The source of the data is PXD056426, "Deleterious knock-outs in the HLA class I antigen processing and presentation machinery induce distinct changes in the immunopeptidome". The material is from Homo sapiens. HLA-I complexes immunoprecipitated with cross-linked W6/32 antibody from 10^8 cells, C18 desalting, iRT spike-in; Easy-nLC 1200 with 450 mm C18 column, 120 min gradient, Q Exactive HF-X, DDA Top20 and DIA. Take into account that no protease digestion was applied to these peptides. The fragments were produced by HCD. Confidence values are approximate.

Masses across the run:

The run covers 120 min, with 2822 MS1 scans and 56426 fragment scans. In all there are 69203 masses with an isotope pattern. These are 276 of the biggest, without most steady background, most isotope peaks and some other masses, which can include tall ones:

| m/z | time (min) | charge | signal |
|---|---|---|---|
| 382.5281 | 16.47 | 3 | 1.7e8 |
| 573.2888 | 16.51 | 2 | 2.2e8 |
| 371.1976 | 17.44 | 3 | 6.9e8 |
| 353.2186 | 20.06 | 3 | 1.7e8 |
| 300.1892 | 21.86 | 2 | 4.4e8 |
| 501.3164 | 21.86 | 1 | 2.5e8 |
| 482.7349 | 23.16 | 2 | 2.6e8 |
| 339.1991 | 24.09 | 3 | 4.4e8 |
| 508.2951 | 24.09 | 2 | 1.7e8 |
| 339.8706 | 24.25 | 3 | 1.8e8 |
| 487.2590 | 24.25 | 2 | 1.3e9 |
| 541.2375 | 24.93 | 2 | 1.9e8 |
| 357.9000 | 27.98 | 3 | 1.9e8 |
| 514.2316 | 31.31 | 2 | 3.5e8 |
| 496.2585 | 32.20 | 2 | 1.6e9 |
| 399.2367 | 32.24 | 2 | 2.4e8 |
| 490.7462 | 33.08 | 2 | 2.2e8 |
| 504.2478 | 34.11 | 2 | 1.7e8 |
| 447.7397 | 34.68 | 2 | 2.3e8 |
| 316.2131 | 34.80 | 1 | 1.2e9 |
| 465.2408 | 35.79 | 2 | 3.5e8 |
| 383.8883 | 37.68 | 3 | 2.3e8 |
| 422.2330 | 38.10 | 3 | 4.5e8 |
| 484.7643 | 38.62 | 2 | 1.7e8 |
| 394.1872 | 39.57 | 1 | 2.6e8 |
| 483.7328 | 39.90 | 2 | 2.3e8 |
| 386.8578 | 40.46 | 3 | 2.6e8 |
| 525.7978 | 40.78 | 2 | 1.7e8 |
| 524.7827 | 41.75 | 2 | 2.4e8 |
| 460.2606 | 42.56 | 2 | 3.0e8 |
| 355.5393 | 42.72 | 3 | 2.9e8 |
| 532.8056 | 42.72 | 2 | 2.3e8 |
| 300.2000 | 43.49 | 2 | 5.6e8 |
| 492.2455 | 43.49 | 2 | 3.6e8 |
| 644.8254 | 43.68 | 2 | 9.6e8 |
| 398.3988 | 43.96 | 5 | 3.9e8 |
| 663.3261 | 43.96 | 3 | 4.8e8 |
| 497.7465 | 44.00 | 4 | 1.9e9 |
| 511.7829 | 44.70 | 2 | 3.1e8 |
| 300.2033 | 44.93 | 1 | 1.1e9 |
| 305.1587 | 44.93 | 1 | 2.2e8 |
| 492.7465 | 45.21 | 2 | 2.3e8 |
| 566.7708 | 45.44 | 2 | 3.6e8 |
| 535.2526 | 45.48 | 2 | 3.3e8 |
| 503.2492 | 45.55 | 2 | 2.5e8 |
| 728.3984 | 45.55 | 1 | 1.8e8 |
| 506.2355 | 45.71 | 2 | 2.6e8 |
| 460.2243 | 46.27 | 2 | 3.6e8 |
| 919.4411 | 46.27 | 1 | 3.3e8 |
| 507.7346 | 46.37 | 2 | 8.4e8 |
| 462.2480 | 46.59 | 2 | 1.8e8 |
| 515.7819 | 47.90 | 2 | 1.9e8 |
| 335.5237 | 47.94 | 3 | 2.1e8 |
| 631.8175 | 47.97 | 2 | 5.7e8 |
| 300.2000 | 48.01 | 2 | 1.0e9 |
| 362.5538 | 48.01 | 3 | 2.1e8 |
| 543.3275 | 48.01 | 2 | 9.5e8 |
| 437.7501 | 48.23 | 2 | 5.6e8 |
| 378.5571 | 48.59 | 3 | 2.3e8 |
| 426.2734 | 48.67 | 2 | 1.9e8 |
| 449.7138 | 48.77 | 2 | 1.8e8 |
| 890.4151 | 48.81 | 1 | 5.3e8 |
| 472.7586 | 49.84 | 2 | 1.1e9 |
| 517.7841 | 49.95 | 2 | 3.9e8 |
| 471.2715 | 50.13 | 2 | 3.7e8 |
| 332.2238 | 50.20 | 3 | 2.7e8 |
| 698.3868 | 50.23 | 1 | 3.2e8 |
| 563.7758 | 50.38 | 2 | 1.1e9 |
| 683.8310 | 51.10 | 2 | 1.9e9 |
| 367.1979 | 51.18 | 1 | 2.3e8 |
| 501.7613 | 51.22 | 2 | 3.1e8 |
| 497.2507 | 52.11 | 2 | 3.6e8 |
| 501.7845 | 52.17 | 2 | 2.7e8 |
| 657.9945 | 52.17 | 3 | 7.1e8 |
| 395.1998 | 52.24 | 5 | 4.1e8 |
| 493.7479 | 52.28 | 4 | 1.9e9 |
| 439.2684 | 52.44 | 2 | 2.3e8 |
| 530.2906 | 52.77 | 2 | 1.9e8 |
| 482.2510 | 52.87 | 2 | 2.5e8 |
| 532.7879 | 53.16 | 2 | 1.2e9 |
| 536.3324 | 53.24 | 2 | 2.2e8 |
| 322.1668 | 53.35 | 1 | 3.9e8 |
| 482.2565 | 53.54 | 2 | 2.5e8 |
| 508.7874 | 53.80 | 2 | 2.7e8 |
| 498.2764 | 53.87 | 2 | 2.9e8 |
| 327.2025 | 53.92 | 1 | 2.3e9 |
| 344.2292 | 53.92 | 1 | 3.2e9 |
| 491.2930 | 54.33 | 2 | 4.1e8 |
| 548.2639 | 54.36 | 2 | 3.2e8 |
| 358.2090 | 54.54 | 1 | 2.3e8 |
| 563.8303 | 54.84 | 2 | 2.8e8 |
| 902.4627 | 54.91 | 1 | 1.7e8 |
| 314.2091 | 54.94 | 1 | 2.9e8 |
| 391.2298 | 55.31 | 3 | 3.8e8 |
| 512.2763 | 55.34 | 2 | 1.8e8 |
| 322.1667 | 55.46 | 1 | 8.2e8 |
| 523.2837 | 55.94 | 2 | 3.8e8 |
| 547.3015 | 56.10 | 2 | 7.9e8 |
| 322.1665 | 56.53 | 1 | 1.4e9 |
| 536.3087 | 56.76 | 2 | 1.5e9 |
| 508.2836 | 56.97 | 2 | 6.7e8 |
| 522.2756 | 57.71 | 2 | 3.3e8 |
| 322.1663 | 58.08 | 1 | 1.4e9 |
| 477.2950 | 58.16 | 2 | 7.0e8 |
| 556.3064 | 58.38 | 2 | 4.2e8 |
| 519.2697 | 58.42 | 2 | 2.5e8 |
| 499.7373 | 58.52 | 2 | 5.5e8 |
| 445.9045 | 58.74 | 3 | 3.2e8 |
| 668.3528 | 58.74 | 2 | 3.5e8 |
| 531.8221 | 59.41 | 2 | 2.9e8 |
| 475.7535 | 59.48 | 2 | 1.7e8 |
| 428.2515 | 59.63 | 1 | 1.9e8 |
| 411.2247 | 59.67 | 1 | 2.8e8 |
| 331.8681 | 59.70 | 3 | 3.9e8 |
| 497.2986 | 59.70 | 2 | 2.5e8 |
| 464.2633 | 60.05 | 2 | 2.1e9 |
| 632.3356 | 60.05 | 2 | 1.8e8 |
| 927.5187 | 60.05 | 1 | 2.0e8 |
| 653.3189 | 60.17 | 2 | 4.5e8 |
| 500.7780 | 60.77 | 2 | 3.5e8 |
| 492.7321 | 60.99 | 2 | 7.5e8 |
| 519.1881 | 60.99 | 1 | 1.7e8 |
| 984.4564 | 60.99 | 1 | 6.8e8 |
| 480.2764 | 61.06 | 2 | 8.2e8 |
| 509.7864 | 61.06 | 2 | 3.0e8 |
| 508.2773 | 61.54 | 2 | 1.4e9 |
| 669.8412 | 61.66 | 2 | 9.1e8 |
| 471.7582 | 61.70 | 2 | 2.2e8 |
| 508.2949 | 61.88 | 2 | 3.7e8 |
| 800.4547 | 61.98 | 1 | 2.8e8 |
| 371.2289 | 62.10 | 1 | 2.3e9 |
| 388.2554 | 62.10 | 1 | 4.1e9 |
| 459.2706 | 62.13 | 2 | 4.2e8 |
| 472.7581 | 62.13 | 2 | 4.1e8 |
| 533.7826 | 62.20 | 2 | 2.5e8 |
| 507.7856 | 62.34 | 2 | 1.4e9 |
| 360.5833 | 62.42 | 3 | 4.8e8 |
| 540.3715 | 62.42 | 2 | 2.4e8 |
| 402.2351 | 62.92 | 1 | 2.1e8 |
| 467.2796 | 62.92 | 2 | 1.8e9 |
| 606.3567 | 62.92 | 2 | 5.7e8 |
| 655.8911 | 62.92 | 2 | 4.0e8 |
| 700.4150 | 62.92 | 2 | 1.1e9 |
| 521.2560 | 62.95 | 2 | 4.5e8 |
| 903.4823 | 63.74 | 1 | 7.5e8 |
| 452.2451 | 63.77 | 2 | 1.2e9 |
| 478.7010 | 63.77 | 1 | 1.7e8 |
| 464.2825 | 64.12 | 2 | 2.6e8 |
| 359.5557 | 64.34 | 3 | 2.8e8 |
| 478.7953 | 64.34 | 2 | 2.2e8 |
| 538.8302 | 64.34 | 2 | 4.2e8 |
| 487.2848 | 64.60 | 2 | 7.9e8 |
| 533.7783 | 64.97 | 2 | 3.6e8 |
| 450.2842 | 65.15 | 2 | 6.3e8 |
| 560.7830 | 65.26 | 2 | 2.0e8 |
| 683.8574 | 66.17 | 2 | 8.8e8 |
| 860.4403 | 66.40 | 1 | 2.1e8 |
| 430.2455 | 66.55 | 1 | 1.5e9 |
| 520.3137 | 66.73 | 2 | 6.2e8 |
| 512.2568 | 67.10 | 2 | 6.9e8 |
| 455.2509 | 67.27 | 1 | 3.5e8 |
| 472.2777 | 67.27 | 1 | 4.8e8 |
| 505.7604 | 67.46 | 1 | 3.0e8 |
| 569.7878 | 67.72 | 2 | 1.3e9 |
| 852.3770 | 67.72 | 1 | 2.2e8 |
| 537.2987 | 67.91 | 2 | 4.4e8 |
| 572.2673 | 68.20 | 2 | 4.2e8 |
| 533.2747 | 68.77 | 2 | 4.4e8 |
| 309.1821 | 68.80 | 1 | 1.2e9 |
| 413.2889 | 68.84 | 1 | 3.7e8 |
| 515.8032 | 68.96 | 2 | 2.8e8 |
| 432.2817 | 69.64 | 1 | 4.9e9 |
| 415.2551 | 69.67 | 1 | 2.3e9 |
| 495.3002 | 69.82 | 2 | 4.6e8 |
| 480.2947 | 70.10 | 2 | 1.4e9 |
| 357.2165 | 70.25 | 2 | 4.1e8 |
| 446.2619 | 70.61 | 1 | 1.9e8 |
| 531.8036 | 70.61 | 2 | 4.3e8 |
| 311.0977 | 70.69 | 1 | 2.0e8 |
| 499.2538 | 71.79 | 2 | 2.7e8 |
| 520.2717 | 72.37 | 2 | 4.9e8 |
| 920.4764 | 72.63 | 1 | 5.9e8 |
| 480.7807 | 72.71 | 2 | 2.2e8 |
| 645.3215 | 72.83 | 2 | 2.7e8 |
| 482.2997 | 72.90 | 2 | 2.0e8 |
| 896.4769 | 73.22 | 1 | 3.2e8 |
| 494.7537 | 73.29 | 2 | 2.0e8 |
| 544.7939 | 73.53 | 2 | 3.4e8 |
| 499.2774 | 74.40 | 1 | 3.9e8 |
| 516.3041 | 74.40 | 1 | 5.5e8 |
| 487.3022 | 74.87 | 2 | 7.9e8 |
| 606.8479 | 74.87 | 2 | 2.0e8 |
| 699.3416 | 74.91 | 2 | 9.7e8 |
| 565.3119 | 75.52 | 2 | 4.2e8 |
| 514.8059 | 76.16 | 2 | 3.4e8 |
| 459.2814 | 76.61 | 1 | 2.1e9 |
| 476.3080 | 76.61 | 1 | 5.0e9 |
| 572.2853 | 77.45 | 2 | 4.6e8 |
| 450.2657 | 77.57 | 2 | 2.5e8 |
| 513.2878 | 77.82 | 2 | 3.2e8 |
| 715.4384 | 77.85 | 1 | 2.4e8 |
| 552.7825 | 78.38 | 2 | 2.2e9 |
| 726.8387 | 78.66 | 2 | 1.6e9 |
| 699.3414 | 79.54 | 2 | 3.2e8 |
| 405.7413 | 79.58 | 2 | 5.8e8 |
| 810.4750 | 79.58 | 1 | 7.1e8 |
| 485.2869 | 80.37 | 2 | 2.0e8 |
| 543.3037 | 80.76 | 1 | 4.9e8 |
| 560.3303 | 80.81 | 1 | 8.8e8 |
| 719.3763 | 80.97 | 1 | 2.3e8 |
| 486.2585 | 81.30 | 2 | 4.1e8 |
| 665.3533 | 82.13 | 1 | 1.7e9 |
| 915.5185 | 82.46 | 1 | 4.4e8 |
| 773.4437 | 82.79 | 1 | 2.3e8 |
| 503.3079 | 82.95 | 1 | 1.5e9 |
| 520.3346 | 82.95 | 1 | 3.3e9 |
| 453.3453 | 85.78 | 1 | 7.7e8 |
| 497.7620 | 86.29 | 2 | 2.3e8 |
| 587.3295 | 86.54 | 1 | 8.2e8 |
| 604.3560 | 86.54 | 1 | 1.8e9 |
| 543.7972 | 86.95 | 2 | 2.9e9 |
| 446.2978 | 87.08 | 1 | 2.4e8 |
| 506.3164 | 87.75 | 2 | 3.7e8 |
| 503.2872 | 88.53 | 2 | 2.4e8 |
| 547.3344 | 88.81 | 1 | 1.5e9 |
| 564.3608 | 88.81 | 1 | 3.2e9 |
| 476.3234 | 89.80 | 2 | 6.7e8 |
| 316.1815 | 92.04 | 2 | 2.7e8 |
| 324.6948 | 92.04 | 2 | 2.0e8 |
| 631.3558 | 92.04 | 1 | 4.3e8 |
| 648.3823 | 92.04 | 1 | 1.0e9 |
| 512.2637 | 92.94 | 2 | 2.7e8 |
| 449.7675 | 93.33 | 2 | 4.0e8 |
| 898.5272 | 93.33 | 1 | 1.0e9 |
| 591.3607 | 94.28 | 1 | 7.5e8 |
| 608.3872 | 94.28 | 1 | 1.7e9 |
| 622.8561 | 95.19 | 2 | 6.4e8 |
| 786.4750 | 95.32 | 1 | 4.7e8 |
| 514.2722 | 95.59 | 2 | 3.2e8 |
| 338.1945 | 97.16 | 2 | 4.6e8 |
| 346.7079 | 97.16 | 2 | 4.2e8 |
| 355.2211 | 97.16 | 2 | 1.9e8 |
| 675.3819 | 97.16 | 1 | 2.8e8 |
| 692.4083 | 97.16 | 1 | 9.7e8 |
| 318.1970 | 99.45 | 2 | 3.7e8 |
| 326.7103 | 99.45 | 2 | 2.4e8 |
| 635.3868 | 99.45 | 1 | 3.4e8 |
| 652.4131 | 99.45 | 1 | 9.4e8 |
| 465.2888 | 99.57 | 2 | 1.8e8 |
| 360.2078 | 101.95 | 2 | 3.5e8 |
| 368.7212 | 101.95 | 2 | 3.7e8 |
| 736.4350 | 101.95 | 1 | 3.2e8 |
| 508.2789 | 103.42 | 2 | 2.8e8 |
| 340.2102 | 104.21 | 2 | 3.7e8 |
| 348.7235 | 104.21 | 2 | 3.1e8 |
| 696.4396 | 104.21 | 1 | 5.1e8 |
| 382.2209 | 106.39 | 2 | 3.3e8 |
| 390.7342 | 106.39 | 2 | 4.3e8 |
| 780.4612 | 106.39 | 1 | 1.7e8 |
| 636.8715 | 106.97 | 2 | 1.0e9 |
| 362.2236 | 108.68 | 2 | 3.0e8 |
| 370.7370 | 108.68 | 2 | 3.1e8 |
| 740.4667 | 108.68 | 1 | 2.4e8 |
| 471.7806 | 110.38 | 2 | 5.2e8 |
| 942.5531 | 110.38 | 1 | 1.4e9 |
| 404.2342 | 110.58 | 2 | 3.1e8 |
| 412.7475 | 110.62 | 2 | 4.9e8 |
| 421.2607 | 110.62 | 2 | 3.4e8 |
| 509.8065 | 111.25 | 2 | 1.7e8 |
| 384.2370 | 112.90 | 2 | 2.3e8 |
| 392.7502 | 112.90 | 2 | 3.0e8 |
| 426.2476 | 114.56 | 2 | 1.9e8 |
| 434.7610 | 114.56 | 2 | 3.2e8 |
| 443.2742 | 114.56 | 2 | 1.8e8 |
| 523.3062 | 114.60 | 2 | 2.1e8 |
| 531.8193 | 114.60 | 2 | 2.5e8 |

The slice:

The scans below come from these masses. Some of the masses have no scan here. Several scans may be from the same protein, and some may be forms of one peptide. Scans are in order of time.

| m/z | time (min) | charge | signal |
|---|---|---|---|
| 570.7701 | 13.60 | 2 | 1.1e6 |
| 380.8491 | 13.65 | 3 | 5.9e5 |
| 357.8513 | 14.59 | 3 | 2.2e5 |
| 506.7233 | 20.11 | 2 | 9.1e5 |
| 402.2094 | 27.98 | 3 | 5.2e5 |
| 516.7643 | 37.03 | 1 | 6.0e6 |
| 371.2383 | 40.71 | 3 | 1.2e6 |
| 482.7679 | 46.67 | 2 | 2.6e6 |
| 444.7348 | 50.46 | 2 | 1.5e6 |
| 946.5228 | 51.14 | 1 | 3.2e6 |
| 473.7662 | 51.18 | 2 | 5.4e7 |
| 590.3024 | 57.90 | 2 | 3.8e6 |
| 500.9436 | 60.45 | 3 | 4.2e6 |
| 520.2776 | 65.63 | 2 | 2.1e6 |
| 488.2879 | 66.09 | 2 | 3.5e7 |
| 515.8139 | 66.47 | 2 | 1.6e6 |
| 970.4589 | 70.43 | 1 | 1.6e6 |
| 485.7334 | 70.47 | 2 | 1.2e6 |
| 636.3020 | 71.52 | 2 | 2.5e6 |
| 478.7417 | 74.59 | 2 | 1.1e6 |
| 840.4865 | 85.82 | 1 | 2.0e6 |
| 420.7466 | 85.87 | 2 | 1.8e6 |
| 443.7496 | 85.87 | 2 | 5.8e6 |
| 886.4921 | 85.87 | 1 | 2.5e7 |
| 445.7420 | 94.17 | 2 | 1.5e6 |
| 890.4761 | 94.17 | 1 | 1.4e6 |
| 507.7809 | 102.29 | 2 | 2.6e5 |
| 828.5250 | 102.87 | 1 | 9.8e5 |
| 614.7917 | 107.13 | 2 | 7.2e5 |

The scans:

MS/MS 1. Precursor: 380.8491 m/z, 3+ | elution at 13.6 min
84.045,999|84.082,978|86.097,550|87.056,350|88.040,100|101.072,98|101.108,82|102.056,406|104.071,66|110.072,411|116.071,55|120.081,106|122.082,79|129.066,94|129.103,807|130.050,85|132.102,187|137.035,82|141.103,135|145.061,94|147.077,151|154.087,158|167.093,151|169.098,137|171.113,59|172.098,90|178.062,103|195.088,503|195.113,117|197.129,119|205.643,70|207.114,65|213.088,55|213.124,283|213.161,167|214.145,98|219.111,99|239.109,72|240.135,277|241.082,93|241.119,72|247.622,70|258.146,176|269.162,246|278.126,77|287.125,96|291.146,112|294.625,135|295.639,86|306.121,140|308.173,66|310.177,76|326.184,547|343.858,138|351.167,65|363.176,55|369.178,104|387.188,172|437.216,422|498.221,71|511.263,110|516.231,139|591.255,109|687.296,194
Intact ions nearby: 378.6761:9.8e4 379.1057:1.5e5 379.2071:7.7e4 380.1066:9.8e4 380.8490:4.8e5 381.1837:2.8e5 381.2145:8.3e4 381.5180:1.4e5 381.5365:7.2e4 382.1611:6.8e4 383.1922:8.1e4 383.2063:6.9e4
What each peak is: 84.05 Imm-E-H2O | 84.08 Imm-K-NH3 | 86.10 Imm-L/I | 326.18 y3 | 437.22 y4-NH3 | 110.07 Imm-H | 102.06 Imm-E | 87.06 Imm-N | 240.14 b2-H2O | 269.16 y2 | 687.30 b6 | 132.10 y1 | 258.15 b2 | 387.19 b3 | 516.23 b4 | 511.26 y5 | 369.18 b3-H2O | 219.11 y4-NH3 2+ | 101.07 Imm-Q | 101.11 a1 | 241.12 b2-NH3 | 498.22 b4-H2O | 247.62 y5-NH3 2+ | 308.17 y3-H2O
Peptide: KEEENGQGHL
How sure: 99%
Other candidates: nothing close
From: Phosphorylated adapter RNA export protein (PHAX, Q9H814)

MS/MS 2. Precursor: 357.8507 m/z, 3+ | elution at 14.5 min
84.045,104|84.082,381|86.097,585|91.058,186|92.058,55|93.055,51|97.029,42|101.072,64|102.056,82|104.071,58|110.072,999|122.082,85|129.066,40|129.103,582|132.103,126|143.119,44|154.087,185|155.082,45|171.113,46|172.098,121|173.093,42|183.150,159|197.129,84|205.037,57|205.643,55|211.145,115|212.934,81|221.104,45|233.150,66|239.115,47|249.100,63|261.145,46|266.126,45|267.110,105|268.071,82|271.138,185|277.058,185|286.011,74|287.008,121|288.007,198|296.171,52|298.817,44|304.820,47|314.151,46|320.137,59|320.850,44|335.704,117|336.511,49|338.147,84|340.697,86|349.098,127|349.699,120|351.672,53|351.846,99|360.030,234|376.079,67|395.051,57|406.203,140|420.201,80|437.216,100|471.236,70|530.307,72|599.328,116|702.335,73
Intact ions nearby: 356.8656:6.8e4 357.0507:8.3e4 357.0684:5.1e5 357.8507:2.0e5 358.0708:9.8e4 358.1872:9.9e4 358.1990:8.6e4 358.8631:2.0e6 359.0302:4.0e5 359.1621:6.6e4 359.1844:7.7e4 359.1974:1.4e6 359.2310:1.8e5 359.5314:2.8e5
What each peak is: 110.07 Imm-H | 86.10 Imm-L/I | 132.10 y1 | 267.11 b2 | 84.05 Imm-E-H2O | 437.22 b4 | 351.85 precursor-H2O 3+ | 338.15 b3 | 102.06 Imm-E | 420.20 b7 2+ | 702.34 b6 | 233.15 y2 | 101.07 Imm-Q | 249.10 b2-H2O | 320.14 b3-H2O | 351.67 b6 2+ | 239.12 a2
Peptide: HEAVHQHTL
How sure: 99%
Other candidates: nothing close
From: Protocadherin Fat 1 (FAT1, Q14517)

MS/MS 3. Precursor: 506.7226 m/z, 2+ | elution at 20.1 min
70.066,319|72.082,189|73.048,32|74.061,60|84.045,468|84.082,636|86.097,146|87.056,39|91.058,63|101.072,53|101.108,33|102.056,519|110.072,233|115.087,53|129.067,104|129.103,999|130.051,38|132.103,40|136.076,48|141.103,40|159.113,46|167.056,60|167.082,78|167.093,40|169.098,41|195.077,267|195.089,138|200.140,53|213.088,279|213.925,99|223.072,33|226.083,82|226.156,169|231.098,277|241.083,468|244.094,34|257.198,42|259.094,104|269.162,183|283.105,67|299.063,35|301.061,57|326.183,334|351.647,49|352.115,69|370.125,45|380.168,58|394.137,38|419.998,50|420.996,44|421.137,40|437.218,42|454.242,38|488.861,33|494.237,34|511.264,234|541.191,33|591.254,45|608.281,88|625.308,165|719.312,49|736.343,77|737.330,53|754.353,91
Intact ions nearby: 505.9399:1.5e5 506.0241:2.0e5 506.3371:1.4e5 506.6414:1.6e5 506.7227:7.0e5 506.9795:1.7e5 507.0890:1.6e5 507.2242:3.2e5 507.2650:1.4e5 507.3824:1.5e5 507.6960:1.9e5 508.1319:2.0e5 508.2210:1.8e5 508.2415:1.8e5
Against scan 1, this peptide measures about 128.09 Da lighter. Shared peaks include scan 1's y1, y2, y3 and y5. Shifted by that mass: scan 1's b3 to 259.09 (b2 here).
What each peak is: 102.06 a1 | 241.08 b2-H2O | 84.05 Imm-E-H2O | 326.18 y3 | 231.10 a2 | 511.26 y5 | 110.07 Imm-H | 269.16 y2 | 625.31 y6 | 86.10 Imm-L/I | 259.09 b2 | 754.35 y7 | 608.28 y6-NH3 | 736.34 y7-H2O | 380.17 int(GQGH) | 737.33 y7-NH3 | 101.07 Imm-Q | 370.13 b3-H2O | 437.22 y4-NH3 | 132.10 y1 | 87.06 Imm-N | 454.24 y4 | 494.24 y5-NH3 | 541.19 b5-H2O
Peptide: EEENGQGHL
How sure: 99%
Other candidates: nothing close
From: Phosphorylated adapter RNA export protein (PHAX, Q9H814)

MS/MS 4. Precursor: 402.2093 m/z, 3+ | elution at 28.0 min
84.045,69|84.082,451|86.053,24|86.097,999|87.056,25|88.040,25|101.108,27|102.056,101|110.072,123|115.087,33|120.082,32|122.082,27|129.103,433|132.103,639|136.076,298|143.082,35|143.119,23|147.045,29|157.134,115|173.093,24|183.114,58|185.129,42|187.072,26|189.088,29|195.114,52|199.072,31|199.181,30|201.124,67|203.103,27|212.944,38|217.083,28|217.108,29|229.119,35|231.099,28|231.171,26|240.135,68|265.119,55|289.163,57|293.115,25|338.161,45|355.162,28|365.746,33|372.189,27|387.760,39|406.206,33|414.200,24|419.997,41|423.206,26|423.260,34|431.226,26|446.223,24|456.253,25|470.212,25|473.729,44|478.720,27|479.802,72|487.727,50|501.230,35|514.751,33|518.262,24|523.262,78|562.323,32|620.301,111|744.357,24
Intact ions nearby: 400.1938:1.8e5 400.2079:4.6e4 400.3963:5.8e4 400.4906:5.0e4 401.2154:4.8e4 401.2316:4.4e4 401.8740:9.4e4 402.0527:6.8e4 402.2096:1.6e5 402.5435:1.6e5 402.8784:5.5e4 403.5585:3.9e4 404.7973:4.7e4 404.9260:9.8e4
What each peak is: 86.10 Imm-L/I | 132.10 y1 | 84.08 Imm-K-NH3 | 102.06 Imm-E | 84.05 Imm-E-H2O | 240.14 b2-H2O | 487.73 b8 2+ | 501.23 b4 | 355.16 b3-NH3 | 478.72 b8-H2O 2+ | 372.19 b3 | 101.11 a1 | 423.21 b7 2+ | 231.17 y2 | 87.06 Imm-N | 88.04 Imm-D | 744.36 b6 | 414.20 b7-H2O 2+
Peptide: KENEKDTEVL
How sure: 99%
Other candidates: nothing close
From: Macoilin (MACO1, Q8N5G2)

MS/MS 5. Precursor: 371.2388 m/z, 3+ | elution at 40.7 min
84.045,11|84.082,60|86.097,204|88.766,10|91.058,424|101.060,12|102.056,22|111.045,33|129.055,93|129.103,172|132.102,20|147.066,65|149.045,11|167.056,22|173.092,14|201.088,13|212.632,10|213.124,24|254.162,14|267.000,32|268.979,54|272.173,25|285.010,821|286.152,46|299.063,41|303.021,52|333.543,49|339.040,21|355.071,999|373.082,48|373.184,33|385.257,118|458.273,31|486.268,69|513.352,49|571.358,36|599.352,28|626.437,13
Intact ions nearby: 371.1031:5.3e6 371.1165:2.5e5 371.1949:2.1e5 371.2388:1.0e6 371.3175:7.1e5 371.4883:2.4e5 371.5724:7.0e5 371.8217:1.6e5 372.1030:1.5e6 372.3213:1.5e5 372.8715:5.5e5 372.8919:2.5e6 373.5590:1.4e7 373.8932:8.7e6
What each peak is: 86.10 Imm-L/I | 385.26 y3 | 486.27 b4 | 84.08 Imm-K-NH3 | 513.35 y4 | 286.15 b2 | 571.36 a5 | 373.18 b3 | 458.27 a4 | 599.35 b5 | 102.06 Imm-E | 132.10 y1 | 626.44 y5 | 84.05 Imm-E-H2O
Peptide: RESLIKPRL
How sure: 99%
Other candidates: nothing close
From: DNA excision repair protein ERCC-6-like 2 (ERCC6L2, Q5T890)

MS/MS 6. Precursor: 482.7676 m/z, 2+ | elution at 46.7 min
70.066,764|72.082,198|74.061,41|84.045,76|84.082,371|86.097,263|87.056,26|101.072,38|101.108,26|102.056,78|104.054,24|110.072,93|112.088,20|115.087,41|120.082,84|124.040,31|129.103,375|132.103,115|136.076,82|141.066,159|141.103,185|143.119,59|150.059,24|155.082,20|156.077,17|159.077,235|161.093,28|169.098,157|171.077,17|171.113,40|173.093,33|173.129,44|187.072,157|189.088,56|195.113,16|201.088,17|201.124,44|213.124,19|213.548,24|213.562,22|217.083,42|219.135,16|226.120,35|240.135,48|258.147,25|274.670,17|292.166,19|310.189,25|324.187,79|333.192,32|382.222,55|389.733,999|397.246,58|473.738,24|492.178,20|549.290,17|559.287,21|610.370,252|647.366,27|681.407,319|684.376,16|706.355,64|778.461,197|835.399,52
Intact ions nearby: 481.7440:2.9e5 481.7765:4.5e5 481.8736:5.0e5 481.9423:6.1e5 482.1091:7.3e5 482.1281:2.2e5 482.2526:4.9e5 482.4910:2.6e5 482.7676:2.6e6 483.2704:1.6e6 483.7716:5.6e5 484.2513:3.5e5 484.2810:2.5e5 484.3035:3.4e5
What each peak is: 389.73 y8 2+ | 70.07 Imm-P | 681.41 y7 | 86.10 Imm-L/I | 610.37 y6 | 159.08 a2 | 778.46 y8 | 141.10 int(PA-CO) | 169.10 int(PA) | 187.07 b2 | 132.10 y1 | 102.06 Imm-E | 84.05 Imm-E-H2O | 397.25 y4 | 382.22 int(PAGR) | 226.12 int(PAG) | 112.09 Imm-R-NH3 | 195.11 int(PP)
Peptide: GEPAGRPPAL
How sure: 99%
Other candidates: nothing close
From: Putative peripheral benzodiazepine receptor-related protein (TSPO, B1AH88)

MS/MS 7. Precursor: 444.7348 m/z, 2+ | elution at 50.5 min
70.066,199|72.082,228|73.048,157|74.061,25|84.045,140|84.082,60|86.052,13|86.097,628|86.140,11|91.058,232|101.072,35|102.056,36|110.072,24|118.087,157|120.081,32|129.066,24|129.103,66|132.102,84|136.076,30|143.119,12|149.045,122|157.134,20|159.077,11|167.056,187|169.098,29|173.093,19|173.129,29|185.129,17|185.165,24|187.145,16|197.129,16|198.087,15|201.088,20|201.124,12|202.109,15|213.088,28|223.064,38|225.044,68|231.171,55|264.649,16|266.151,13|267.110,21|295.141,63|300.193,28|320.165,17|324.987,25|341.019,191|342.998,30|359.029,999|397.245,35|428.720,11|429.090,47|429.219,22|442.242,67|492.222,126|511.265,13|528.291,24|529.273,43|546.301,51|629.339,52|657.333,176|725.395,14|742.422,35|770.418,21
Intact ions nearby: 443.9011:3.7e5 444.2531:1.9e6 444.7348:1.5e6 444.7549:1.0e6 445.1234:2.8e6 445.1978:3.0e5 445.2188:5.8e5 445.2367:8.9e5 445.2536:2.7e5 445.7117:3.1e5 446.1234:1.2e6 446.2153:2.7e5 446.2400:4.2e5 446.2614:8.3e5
What each peak is: 86.10 Imm-L/I | 70.07 Imm-P | 84.05 Imm-E-H2O | 492.22 b5 | 132.10 y1 | 295.14 b6 2+ | 102.06 Imm-E | 397.25 y4 | 300.19 y3 | 110.07 Imm-H | 267.11 b2 | 185.13 y2-H2O | 266.15 int(PAP)
Peptide: HEGPAPPAI
How sure: 90%
Other candidates: nothing close
From: A-kinase anchor protein 13 (AKAP13, Q12802)

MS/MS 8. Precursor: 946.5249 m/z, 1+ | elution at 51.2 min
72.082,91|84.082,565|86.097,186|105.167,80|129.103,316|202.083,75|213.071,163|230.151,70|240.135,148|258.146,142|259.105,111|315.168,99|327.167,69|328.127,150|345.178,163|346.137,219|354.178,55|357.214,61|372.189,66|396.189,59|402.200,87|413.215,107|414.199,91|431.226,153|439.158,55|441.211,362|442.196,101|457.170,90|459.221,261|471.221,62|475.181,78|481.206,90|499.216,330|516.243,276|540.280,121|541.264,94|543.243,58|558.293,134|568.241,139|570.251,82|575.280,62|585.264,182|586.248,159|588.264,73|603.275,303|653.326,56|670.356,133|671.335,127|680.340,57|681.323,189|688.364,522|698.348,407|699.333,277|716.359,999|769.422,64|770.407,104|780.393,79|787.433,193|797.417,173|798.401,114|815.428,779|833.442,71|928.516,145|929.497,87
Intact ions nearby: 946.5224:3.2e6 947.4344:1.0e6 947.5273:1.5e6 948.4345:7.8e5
What each peak is: 716.36 b7 | 815.43 b8 | 84.08 Imm-K-NH3 | 688.36 a7 | 698.35 b7-H2O | 499.22 b5-NH3 | 603.28 b6 | 699.33 b7-NH3 | 516.24 b5 | 346.14 int(SGNS) | 787.43 a8 | 86.10 Imm-L/I | 585.26 b6-H2O | 797.42 b8-H2O | 345.18 b3 | 586.25 b6-NH3 | 928.52 precursor-H2O | 258.15 b2 | 798.40 b8-NH3 | 259.11 int(SGN) | 315.17 int(NSI) | 72.08 Imm-V | 402.20 b4 | 929.50 precursor-NH3 | 202.08 int(NS) | 230.15 a2 | 372.19 int(GNSI) | 575.28 a6
Peptide: KESGNSIVL
How sure: 99%
Other candidates: nothing close
From: E3 ubiquitin-protein ligase MYLIP (MYLIP, Q8WY64)

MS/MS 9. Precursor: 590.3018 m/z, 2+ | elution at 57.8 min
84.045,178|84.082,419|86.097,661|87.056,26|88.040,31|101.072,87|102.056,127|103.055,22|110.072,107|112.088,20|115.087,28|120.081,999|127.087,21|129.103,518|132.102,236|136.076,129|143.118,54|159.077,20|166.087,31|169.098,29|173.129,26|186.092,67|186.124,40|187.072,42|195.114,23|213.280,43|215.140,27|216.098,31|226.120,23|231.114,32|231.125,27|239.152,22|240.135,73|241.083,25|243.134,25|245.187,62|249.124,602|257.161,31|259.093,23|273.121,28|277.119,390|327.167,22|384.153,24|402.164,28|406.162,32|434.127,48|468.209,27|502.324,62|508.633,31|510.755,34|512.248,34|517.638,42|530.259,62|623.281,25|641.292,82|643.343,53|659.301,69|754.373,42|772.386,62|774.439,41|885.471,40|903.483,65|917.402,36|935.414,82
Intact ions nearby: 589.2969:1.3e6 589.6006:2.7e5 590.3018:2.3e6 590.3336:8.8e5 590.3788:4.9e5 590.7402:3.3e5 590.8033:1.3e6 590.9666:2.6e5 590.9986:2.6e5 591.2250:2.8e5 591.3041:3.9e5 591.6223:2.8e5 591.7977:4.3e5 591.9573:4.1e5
What each peak is: 120.08 Imm-F | 86.10 Imm-L/I | 249.12 a2 | 84.08 Imm-K-NH3 | 277.12 b2 | 132.10 y1 | 84.05 Imm-E-H2O | 102.06 Imm-E | 101.07 Imm-Q | 935.41 b8 | 903.48 y8 | 245.19 y2 | 502.32 y4 | 187.07 int(EG) | 774.44 y7 | 885.47 y8-H2O | 917.40 b8-H2O | 406.16 b3 | 257.16 int(QK) | 216.10 int(SQ) | 273.12 int(GSQ) | 402.16 int(EGSQ) | 468.21 b8 2+ | 215.14 int(EL-CO) | 243.13 int(EL) | 241.08 int(EE-H2O) | 259.09 int(EE) | 159.08 int(EG-CO)
Peptide: FEEGSQKELL
How sure: 99%
Other candidates: nothing close
From: VPS35 endosomal protein-sorting factor-like (VPS35L, Q7Z3J2)

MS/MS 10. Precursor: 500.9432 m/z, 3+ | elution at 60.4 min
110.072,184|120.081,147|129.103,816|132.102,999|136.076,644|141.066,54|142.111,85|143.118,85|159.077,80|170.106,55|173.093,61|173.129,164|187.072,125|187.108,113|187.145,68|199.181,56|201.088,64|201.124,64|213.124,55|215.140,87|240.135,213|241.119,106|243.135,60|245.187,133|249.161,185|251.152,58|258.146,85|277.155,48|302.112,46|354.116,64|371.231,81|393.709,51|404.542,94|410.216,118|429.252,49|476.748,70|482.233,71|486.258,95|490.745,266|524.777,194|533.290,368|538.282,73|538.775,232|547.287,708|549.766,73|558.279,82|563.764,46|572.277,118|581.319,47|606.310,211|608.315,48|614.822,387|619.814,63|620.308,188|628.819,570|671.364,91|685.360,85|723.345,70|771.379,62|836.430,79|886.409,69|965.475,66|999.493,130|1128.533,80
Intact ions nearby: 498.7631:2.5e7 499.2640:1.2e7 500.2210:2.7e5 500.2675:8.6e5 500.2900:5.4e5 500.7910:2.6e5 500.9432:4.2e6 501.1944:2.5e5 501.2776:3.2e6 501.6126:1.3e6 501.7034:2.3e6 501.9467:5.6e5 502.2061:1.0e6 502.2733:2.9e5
What each peak is: 132.10 y1 | 547.29 b9 2+ | 136.08 Imm-Y | 628.82 b10 2+ | 490.75 b8 2+ | 538.78 b9-NH3 2+ | 240.14 b2-H2O | 620.31 b10-NH3 2+ | 249.16 int(LY-CO) | 110.07 Imm-H | 245.19 y2 | 241.12 b2-NH3 | 486.26 b4 | 215.14 int(EI-CO) | 685.36 b11 2+ | 258.15 b2 | 371.23 b3 | 538.28 b9-H2O 2+ | 482.23 b8-NH3 2+ | 619.81 b10-H2O 2+ | 243.14 int(EI) | 251.15 int(HL) | 277.16 int(LY)
Peptide: KEIDKNDHLYIL
How sure: 99%
Other candidates: nothing close
From: Melanoma-associated antigen D2 (MAGED2, Q9UNF1)

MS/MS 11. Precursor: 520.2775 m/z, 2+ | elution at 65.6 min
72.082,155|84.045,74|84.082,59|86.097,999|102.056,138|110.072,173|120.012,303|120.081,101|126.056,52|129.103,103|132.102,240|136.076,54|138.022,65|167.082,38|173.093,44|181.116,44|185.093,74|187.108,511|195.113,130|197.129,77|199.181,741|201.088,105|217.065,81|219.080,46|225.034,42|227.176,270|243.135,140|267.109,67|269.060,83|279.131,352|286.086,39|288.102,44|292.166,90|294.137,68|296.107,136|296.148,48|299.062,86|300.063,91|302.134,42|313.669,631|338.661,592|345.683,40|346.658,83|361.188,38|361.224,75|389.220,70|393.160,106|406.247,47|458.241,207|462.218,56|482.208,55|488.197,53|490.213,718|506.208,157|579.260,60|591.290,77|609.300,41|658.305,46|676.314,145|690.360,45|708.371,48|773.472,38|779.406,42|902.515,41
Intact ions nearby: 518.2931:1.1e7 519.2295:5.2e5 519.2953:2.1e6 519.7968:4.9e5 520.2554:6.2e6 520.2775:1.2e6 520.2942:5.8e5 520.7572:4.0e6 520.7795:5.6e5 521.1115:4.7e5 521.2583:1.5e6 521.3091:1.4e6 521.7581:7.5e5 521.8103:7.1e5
What each peak is: 86.10 Imm-L/I | 132.10 y1 | 110.07 Imm-H | 72.08 Imm-V | 243.14 y2-H2O | 102.06 Imm-E | 591.29 b5-H2O | 84.05 Imm-E-H2O | 267.11 b2 | 296.15 b5-H2O 2+ | 708.37 b6 | 690.36 b6-H2O | 779.41 b7 | 609.30 b5 | 345.68 b6-H2O 2+
Peptide: HEQLTVAEI
How sure: 99%
Other candidates: nothing close
From: Tubulin alpha-1C chain (TUBA1C, Q9BQE3)

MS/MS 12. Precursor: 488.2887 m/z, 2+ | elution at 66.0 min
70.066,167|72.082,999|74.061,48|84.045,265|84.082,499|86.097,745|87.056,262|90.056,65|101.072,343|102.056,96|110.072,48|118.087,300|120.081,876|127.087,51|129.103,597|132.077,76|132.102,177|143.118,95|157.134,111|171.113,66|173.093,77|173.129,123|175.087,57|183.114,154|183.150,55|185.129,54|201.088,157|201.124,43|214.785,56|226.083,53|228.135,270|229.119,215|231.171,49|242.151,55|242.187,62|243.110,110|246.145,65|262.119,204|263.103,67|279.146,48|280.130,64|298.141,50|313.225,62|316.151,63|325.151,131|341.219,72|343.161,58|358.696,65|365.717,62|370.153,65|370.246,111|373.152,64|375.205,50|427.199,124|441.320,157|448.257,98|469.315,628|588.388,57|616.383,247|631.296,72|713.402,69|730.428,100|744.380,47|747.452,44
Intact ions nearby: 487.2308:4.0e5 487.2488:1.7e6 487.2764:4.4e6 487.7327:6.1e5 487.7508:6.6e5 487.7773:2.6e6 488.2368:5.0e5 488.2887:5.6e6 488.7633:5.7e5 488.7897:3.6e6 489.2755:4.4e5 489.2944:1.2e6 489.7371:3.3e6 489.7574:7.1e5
What each peak is: 72.08 Imm-V | 120.08 Imm-F | 86.10 Imm-L/I | 469.32 b5 | 84.08 Imm-K-NH3 | 101.07 Imm-Q | 118.09 y1 | 228.14 y2-H2O | 84.05 Imm-Q-NH3 | 87.06 Imm-N | 616.38 b6 | 229.12 y2-NH3 | 262.12 int(FN) | 441.32 a5 | 370.25 b4 | 243.11 int(NQ) | 730.43 b7 | 143.12 int(LG-CO) | 341.22 int(LGAV) | 713.40 b7-NH3 | 171.11 int(LG) | 246.15 y2 | 242.19 b2 | 365.72 b7 2+ | 343.16 y3-NH3 | 588.39 a6 | 242.15 int(LGA) | 375.21 int(GAVF)
Peptide: KLGAVFNQV
How sure: 99%
Other candidates: nothing close
From: Splicing factor 3B subunit 3 (SF3B3, Q15393)

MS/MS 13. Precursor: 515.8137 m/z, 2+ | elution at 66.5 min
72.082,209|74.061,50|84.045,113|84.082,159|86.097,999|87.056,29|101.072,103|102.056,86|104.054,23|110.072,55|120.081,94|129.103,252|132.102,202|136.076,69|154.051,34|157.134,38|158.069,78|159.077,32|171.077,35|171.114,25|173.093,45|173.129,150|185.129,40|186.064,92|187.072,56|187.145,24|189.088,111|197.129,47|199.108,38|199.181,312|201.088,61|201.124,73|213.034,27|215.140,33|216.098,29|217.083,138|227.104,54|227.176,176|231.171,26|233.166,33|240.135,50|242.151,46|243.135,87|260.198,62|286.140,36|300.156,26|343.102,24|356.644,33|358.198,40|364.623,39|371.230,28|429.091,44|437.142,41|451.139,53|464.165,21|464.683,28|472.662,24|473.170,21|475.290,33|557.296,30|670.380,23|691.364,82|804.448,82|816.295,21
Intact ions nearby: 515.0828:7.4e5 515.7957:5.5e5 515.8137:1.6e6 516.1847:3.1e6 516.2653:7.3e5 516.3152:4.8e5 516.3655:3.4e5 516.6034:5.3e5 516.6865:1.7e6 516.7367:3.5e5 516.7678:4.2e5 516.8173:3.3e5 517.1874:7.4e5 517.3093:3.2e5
What each peak is: 86.10 Imm-L/I | 199.18 a2 | 132.10 y1 | 227.18 b2 | 84.08 Imm-K-NH3 | 84.05 Imm-E-H2O | 101.07 Imm-Q | 102.06 Imm-E | 691.36 y6 | 804.45 y7 | 260.20 y2 | 475.29 y4 | 371.23 y3-NH3
Peptide: LLISESQKL
How sure: 99%
Other candidates: nothing close
From: Zinc finger protein 346 (ZNF346, Q9UL40)

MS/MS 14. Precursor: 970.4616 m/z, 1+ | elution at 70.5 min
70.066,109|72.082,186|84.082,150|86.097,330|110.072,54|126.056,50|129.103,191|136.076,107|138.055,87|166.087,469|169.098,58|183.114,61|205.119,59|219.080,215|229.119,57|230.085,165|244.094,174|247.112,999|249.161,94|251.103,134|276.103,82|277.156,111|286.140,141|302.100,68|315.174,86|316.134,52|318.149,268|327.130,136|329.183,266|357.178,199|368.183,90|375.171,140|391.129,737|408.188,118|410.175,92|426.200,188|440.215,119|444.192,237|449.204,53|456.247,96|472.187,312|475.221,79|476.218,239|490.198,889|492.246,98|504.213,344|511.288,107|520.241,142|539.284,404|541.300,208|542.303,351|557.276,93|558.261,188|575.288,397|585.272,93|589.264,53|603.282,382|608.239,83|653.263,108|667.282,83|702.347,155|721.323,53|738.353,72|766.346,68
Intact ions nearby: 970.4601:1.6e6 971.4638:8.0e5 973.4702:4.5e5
What each peak is: 247.11 b2 | 490.20 b5 | 391.13 int(M[+15.9949]AGD) | 539.28 b6-CH4SO | 575.29 a6 | 603.28 b6 | 86.10 Imm-L/I | 472.19 b5-H2O | 318.15 b3 | 357.18 int(AGDI) | 426.20 b5-CH4SO | 72.08 Imm-V | 244.09 int(AGD) | 702.35 b7-CH4SO | 286.14 int(GDI) | 375.17 b4 | 136.08 Imm-Y | 585.27 b6-H2O | 368.18 y3 | 276.10 int(M[+15.9949]AG) | 738.35 a7 | 766.35 b7 | 183.11 b2-CH4SO | 205.12 y2 | 449.20 int(GDIY)
Peptide: VM[+15.9949]AGDIYSV
How sure: 99%
Other candidates: nothing close
From: Perilipin-2 (PLIN2, Q99541)

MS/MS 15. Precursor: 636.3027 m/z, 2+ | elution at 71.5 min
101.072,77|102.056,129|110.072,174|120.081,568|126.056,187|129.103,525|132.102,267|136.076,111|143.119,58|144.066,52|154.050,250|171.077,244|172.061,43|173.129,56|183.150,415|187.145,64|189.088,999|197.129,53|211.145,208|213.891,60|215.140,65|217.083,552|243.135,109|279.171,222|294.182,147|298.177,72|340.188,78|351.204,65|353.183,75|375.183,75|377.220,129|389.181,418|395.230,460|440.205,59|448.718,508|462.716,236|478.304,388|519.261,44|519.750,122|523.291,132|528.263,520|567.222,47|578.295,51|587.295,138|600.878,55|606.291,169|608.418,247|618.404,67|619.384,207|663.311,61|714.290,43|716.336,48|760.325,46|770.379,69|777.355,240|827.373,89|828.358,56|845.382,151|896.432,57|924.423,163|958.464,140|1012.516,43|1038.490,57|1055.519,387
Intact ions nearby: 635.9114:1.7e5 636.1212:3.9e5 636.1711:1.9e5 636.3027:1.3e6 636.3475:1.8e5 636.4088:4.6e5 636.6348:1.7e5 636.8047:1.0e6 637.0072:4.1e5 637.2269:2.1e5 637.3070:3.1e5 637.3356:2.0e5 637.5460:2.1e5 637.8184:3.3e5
What each peak is: 189.09 a2 | 120.08 Imm-F | 217.08 b2 | 528.26 y9 2+ | 1055.52 y9 | 132.10 y1 | 279.17 y2 | 110.07 Imm-H | 606.29 int(PLEEH) | 845.38 y7 | 958.46 y8 | 587.30 y5 | 102.06 Imm-E | 519.75 y9-NH3 2+ | 827.37 y7-H2O | 340.19 int(EPL) | 663.31 int(PLEEHG) | 1038.49 y9-NH3 | 828.36 y7-NH3 | 716.34 y6 | 519.26 y9-H2O 2+
Peptide: SEPLEEHGNFL
How sure: 99%
Other candidates: nothing close
From: Splicing factor 3B subunit 3 (SF3B3, Q15393)

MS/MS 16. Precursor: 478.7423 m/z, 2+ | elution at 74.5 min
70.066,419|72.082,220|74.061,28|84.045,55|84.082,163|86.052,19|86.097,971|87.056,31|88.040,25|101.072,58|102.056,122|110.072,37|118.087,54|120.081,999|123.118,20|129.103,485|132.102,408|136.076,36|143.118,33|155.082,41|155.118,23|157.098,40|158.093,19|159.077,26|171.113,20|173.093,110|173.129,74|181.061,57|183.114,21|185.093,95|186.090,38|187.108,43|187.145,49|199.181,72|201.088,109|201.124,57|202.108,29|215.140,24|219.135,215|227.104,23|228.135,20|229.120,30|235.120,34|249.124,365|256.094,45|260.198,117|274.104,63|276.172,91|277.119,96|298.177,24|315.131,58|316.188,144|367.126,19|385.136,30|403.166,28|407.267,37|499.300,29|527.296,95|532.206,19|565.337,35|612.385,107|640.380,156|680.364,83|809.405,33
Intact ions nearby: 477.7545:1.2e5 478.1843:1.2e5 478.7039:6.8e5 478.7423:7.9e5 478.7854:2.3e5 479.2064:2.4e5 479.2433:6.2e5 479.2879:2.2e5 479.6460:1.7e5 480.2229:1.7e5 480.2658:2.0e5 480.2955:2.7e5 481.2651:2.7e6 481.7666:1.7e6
What each peak is: 120.08 Imm-F | 86.10 Imm-L/I | 132.10 y1 | 249.12 a2 | 84.08 Imm-K-NH3 | 102.06 Imm-E | 260.20 y2 | 277.12 b2 | 276.17 int(FK) | 680.36 y6 | 274.10 int(DGT) | 84.05 Imm-E-H2O | 256.09 int(DGT-H2O) | 407.27 y3 | 565.34 y5 | 809.41 y7 | 74.06 Imm-T | 159.08 int(GT) | 88.04 Imm-D | 532.21 b5-H2O
Peptide: FEDGTFKL
How sure: 99%
Other candidates: nothing close
From: Ubiquitin-conjugating enzyme E2 A (UBE2A, P49459) (or a close relative)

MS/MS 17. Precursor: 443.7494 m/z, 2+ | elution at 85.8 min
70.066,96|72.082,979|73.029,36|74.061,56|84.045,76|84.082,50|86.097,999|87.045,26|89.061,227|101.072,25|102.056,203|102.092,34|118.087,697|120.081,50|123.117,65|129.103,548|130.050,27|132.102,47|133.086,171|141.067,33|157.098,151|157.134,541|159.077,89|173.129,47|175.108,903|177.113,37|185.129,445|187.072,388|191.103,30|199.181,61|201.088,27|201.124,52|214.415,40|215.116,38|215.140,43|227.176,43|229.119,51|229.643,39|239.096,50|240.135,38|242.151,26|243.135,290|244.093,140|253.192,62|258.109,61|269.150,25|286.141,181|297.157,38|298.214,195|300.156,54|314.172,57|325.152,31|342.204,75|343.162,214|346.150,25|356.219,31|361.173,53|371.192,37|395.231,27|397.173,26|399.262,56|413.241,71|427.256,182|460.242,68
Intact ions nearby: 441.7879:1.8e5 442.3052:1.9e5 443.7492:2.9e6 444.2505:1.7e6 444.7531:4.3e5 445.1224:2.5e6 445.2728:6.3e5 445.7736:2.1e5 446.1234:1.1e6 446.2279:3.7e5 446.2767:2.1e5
What each peak is: 86.10 Imm-L/I | 72.08 Imm-V | 175.11 y2 | 118.09 y1 | 157.13 a2 | 185.13 b2 | 187.07 int(GE) | 243.14 int(IE) | 343.16 y4-H2O | 102.06 Imm-E | 298.21 b3 | 427.26 b4 | 286.14 y3-H2O | 157.10 y2-H2O | 244.09 int(GEG) | 159.08 int(GE-CO) | 84.05 Imm-E-H2O | 342.20 int(IEV) | 460.24 y5 | 199.18 int(LI-CO) | 399.26 a4 | 361.17 y4 | 201.12 int(EV-CO) | 229.12 int(EV) | 227.18 int(LI) | 215.14 int(IE-CO) | 356.22 int(LIE)
Peptide: ALIEVGEGV
How sure: 99%
Other candidates: nothing close
From: Paraneoplastic antigen-like protein 8A (PNMA8A, Q86V59)

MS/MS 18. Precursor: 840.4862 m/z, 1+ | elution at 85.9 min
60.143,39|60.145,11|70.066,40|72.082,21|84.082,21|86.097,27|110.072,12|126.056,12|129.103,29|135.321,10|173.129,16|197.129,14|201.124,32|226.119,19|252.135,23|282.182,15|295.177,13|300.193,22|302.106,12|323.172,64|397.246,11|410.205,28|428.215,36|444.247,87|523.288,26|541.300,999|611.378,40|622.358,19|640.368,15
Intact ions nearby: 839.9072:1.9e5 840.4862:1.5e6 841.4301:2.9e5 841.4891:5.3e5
What each peak is: 541.30 y6 | 444.25 y5 | 323.17 int(PPGA) | 70.07 Imm-P | 201.12 b2 | 410.21 int(PPGAS) | 86.10 Imm-L/I | 523.29 y6-H2O | 252.14 int(PPG) | 300.19 b3 | 72.08 Imm-V | 622.36 b7 | 226.12 int(PGA) | 173.13 a2 | 640.37 y7 | 197.13 int(VP) | 397.25 b4
Peptide: SLVPPGASL
How sure: 98%
Other candidates: nothing close
From: A-kinase anchor protein 13 (AKAP13, Q12802)

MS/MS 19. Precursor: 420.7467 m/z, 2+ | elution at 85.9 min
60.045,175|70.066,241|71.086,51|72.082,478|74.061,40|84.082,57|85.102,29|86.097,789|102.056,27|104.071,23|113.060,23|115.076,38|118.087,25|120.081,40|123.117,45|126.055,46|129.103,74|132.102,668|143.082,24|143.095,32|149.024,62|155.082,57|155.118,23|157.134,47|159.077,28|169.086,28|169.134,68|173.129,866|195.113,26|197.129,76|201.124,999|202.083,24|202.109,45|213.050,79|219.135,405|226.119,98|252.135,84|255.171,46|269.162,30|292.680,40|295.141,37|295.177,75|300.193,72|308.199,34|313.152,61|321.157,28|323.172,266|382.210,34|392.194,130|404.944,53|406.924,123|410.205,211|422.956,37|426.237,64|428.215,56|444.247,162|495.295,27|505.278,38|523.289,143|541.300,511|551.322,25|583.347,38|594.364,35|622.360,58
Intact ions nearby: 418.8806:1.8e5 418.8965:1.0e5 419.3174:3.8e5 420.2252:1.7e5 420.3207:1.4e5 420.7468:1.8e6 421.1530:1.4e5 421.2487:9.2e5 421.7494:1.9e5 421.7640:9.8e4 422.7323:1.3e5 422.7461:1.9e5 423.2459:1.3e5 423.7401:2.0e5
Same neutral mass as scan 18, at another charge and at about the same time. The peaks in common include that scan's b2, b3, b7, y5 and y6.
What each peak is: 201.12 b2 | 173.13 a2 | 86.10 Imm-L/I | 132.10 y1 | 541.30 y6 | 72.08 Imm-V | 219.14 y2 | 323.17 int(PPGA) | 70.07 Imm-P | 410.21 int(PPGAS) | 60.05 a1 | 444.25 y5 | 523.29 y6-H2O | 226.12 int(PGA) | 252.14 int(PPG) | 197.13 int(VP) | 300.19 b3 | 169.13 int(VP-CO) | 426.24 y5-H2O | 313.15 int(PGAS) | 622.36 b7 | 155.08 int(PG) | 594.36 a7 | 159.08 int(AS) | 195.11 int(PP) | 551.32 b6
Peptide: SLVPPGASL
How sure: 99%
Other candidates: nothing close
From: A-kinase anchor protein 13 (AKAP13, Q12802)

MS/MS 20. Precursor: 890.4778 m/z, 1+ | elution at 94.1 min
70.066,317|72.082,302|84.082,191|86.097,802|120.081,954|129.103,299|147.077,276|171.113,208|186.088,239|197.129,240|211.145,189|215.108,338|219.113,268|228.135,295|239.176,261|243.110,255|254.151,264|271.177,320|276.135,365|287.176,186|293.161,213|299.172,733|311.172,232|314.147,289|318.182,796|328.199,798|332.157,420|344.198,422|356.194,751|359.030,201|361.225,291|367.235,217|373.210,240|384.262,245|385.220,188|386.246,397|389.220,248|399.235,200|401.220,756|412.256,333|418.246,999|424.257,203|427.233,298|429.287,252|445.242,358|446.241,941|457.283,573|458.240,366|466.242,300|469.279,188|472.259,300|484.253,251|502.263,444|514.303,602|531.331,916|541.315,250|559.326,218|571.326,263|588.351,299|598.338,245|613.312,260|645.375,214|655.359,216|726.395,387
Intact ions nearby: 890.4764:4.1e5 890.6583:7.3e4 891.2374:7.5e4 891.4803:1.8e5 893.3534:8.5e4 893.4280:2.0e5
What each peak is: 418.25 a5 | 120.08 Imm-F | 446.24 b5 | 531.33 a6 | 86.10 Imm-L/I | 318.18 b3 | 299.17 int(AGLG) | 502.26 y7 | 332.16 y5 | 726.40 b9-H2O | 276.14 int(FAG) | 445.24 y6 | 228.14 int(GLG) | 361.23 a4 | 147.08 y2 | 243.11 int(GGAG) | 541.32 b6-H2O | 389.22 b4 | 598.34 b7-H2O | 186.09 int(GGA) | 559.33 b6 | 655.36 b8-H2O | 171.11 b2
Peptide: GLFAGLGGAGA
How sure: 99%
Other candidates: nothing close
From: Melanoma-associated antigen D2 (MAGED2, Q9UNF1)

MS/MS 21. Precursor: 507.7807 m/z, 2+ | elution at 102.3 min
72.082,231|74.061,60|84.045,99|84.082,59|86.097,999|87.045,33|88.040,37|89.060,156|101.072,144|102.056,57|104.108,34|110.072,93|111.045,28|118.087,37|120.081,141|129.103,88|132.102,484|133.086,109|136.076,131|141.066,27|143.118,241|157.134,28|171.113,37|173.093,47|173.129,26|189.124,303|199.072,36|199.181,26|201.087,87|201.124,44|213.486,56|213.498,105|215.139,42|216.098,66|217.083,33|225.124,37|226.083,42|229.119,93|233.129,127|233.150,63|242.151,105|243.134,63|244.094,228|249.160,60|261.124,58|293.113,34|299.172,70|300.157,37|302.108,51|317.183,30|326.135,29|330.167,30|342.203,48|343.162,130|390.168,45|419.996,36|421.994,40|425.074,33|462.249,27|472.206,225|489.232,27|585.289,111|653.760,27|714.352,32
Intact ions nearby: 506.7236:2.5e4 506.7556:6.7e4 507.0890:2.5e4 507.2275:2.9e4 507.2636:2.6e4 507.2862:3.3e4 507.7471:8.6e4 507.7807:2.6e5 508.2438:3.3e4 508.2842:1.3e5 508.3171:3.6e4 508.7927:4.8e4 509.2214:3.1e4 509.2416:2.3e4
What each peak is: 86.10 Imm-L/I | 132.10 y1 | 189.12 y2 | 72.08 Imm-V | 244.09 b2 | 472.21 b4 | 101.07 Imm-Q | 343.16 b3 | 585.29 b5 | 242.15 int(LQ) | 84.05 Imm-E-H2O | 229.12 int(EV) | 299.17 y3-H2O | 216.10 a2 | 243.13 int(EI) | 102.06 Imm-E | 342.20 int(VEI) | 201.12 int(EV-CO) | 215.14 int(EI-CO) | 226.08 b2-H2O | 171.11 y2-H2O | 300.16 y3-NH3 | 225.12 int(EI-H2O) | 317.18 y3 | 326.14 b3-NH3
Peptide: NEVEILQGL
How sure: 98%
Other candidates: nothing close
From: A-kinase anchor protein 13 (AKAP13, Q12802)

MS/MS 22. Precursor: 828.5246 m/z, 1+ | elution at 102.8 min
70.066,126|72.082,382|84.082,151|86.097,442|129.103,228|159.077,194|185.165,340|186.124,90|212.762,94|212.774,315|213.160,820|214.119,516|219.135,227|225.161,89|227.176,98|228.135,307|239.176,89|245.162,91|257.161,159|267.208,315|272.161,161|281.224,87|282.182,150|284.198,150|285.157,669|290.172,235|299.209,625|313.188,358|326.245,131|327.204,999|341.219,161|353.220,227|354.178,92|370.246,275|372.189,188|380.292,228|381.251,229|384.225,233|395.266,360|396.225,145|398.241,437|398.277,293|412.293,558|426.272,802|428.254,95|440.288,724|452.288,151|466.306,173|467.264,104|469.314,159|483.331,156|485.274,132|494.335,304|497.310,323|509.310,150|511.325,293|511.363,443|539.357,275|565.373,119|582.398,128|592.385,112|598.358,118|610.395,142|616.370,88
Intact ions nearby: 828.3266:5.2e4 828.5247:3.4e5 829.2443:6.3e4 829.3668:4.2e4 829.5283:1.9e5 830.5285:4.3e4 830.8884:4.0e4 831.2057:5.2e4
What each peak is: 327.20 int(LGGV) | 213.16 b2 | 440.29 b5 | 285.16 int(GGVA) | 412.29 a5 | 214.12 int(GGV) | 511.36 a6 | 86.10 Imm-L/I | 72.08 Imm-V | 185.17 a2 | 228.14 int(LGG) | 539.36 b6 | 290.17 y3 | 219.14 y2 | 341.22 int(LLGG) | 272.16 y3-H2O | 284.20 int(LLG) | 610.40 b7 | 485.27 y6-H2O | 326.25 b3 | 582.40 a7 | 598.36 y7-H2O | 592.39 b7-H2O | 428.25 y5-H2O | 616.37 y7
Peptide: VLLGGVASL
How sure: 98%
Other candidates: nothing close
From: Protein CutA (CUTA, O60888)

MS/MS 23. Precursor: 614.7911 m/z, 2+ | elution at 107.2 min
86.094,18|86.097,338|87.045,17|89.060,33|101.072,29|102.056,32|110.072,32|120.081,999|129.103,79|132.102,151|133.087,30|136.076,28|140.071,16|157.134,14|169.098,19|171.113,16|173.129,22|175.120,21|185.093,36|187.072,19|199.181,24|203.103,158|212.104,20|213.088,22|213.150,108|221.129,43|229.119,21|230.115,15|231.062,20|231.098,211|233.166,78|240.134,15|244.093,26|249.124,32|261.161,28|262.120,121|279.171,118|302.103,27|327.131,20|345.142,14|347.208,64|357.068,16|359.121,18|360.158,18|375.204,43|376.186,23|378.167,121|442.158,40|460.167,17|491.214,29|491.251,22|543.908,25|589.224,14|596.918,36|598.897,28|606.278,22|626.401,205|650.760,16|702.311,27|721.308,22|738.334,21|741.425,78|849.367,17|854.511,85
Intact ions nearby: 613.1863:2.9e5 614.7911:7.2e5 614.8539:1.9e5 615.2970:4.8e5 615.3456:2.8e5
What each peak is: 120.08 Imm-F | 86.10 Imm-L/I | 231.10 b2 | 203.10 a2 | 132.10 y1 | 378.17 b3 | 279.17 y2 | 221.13 int(TF-CO) | 102.06 Imm-E | 249.12 int(TF) | 101.07 Imm-Q | 491.21 int(FIDD) | 261.16 y2-H2O | 244.09 int(DQ) | 376.19 int(FID) | 606.28 b5 | 491.25 b4 | 721.31 b6 | 213.09 b2-H2O | 229.12 int(ID) | 738.33 y6 | 327.13 int(DQT-H2O) | 231.06 int(DD) | 212.10 int(QT-H2O) | 360.16 b3-H2O | 359.12 int(DDQ) | 849.37 b7 | 460.17 int(DDQT) | 230.12 int(QT) | 345.14 int(DQT)
Peptide: TEFIDDQTFL
How sure: 99%
Other candidates: nothing close
From: Rho GTPase-activating protein 5 (ARHGAP5, Q13017)

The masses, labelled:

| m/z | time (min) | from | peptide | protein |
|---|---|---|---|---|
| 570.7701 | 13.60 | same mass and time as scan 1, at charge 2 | KEEENGQGHL | PHAX |
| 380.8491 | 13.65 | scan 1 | KEEENGQGHL | PHAX |
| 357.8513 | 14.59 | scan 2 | HEAVHQHTL | FAT1 |
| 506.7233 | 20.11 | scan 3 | EEENGQGHL | PHAX |
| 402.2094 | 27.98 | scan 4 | KENEKDTEVL | MACO1 |
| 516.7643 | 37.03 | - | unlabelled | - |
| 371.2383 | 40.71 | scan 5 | RESLIKPRL | ERCC6L2 |
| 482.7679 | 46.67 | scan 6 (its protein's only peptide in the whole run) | GEPAGRPPAL | TSPO (rests on one peptide) |
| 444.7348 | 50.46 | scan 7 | HEGPAPPAI | AKAP13 |
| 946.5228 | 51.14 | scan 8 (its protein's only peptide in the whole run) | KESGNSIVL | MYLIP (rests on one peptide) |
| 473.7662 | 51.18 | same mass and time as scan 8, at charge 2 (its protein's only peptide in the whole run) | KESGNSIVL | MYLIP (rests on one peptide) |
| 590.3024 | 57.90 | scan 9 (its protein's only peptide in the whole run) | FEEGSQKELL | VPS35L (rests on one peptide) |
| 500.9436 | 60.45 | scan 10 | KEIDKNDHLYIL | MAGED2 |
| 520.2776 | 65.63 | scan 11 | HEQLTVAEI | TUBA1C |
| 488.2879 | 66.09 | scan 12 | KLGAVFNQV | SF3B3 |
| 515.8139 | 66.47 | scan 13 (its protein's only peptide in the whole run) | LLISESQKL | ZNF346 (rests on one peptide) |
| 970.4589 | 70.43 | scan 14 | VM[+15.9949]AGDIYSV | PLIN2 |
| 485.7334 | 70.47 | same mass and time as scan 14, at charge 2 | VM[+15.9949]AGDIYSV | PLIN2 |
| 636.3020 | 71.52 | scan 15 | SEPLEEHGNFL | SF3B3 |
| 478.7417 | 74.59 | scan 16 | FEDGTFKL | UBE2A (or a close relative) |
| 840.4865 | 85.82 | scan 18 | SLVPPGASL | AKAP13 |
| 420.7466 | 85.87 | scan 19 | SLVPPGASL | AKAP13 |
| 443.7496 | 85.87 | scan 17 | ALIEVGEGV | PNMA8A |
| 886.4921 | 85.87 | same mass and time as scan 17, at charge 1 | ALIEVGEGV | PNMA8A |
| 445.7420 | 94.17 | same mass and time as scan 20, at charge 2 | GLFAGLGGAGA | MAGED2 |
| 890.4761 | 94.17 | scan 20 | GLFAGLGGAGA | MAGED2 |
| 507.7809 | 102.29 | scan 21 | NEVEILQGL | AKAP13 |
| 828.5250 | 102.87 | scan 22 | VLLGGVASL | CUTA |
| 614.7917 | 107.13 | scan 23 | TEFIDDQTFL | ARHGAP5 |

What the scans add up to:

- Scans 1 and 3: 2 peptides of Phosphorylated adapter RNA export protein (PHAX, Q9H814). These scans cover residues 188-197 of its 394 residues.
- Scans 7, 18, 19 and 21: 3 peptides of A-kinase anchor protein 13 (AKAP13, Q12802). These scans cover residues 872-880, 1016-1024 and 2426-2434 of its 2813 residues.
- Scans 10 and 20: 2 peptides of Melanoma-associated antigen D2 (MAGED2, Q9UNF1). These scans cover residues 337-348 and 582-592 of its 606 residues.
- Scans 12 and 15: 2 peptides of Splicing factor 3B subunit 3 (SF3B3, Q15393). These scans cover residues 225-235 and 769-777 of its 1217 residues.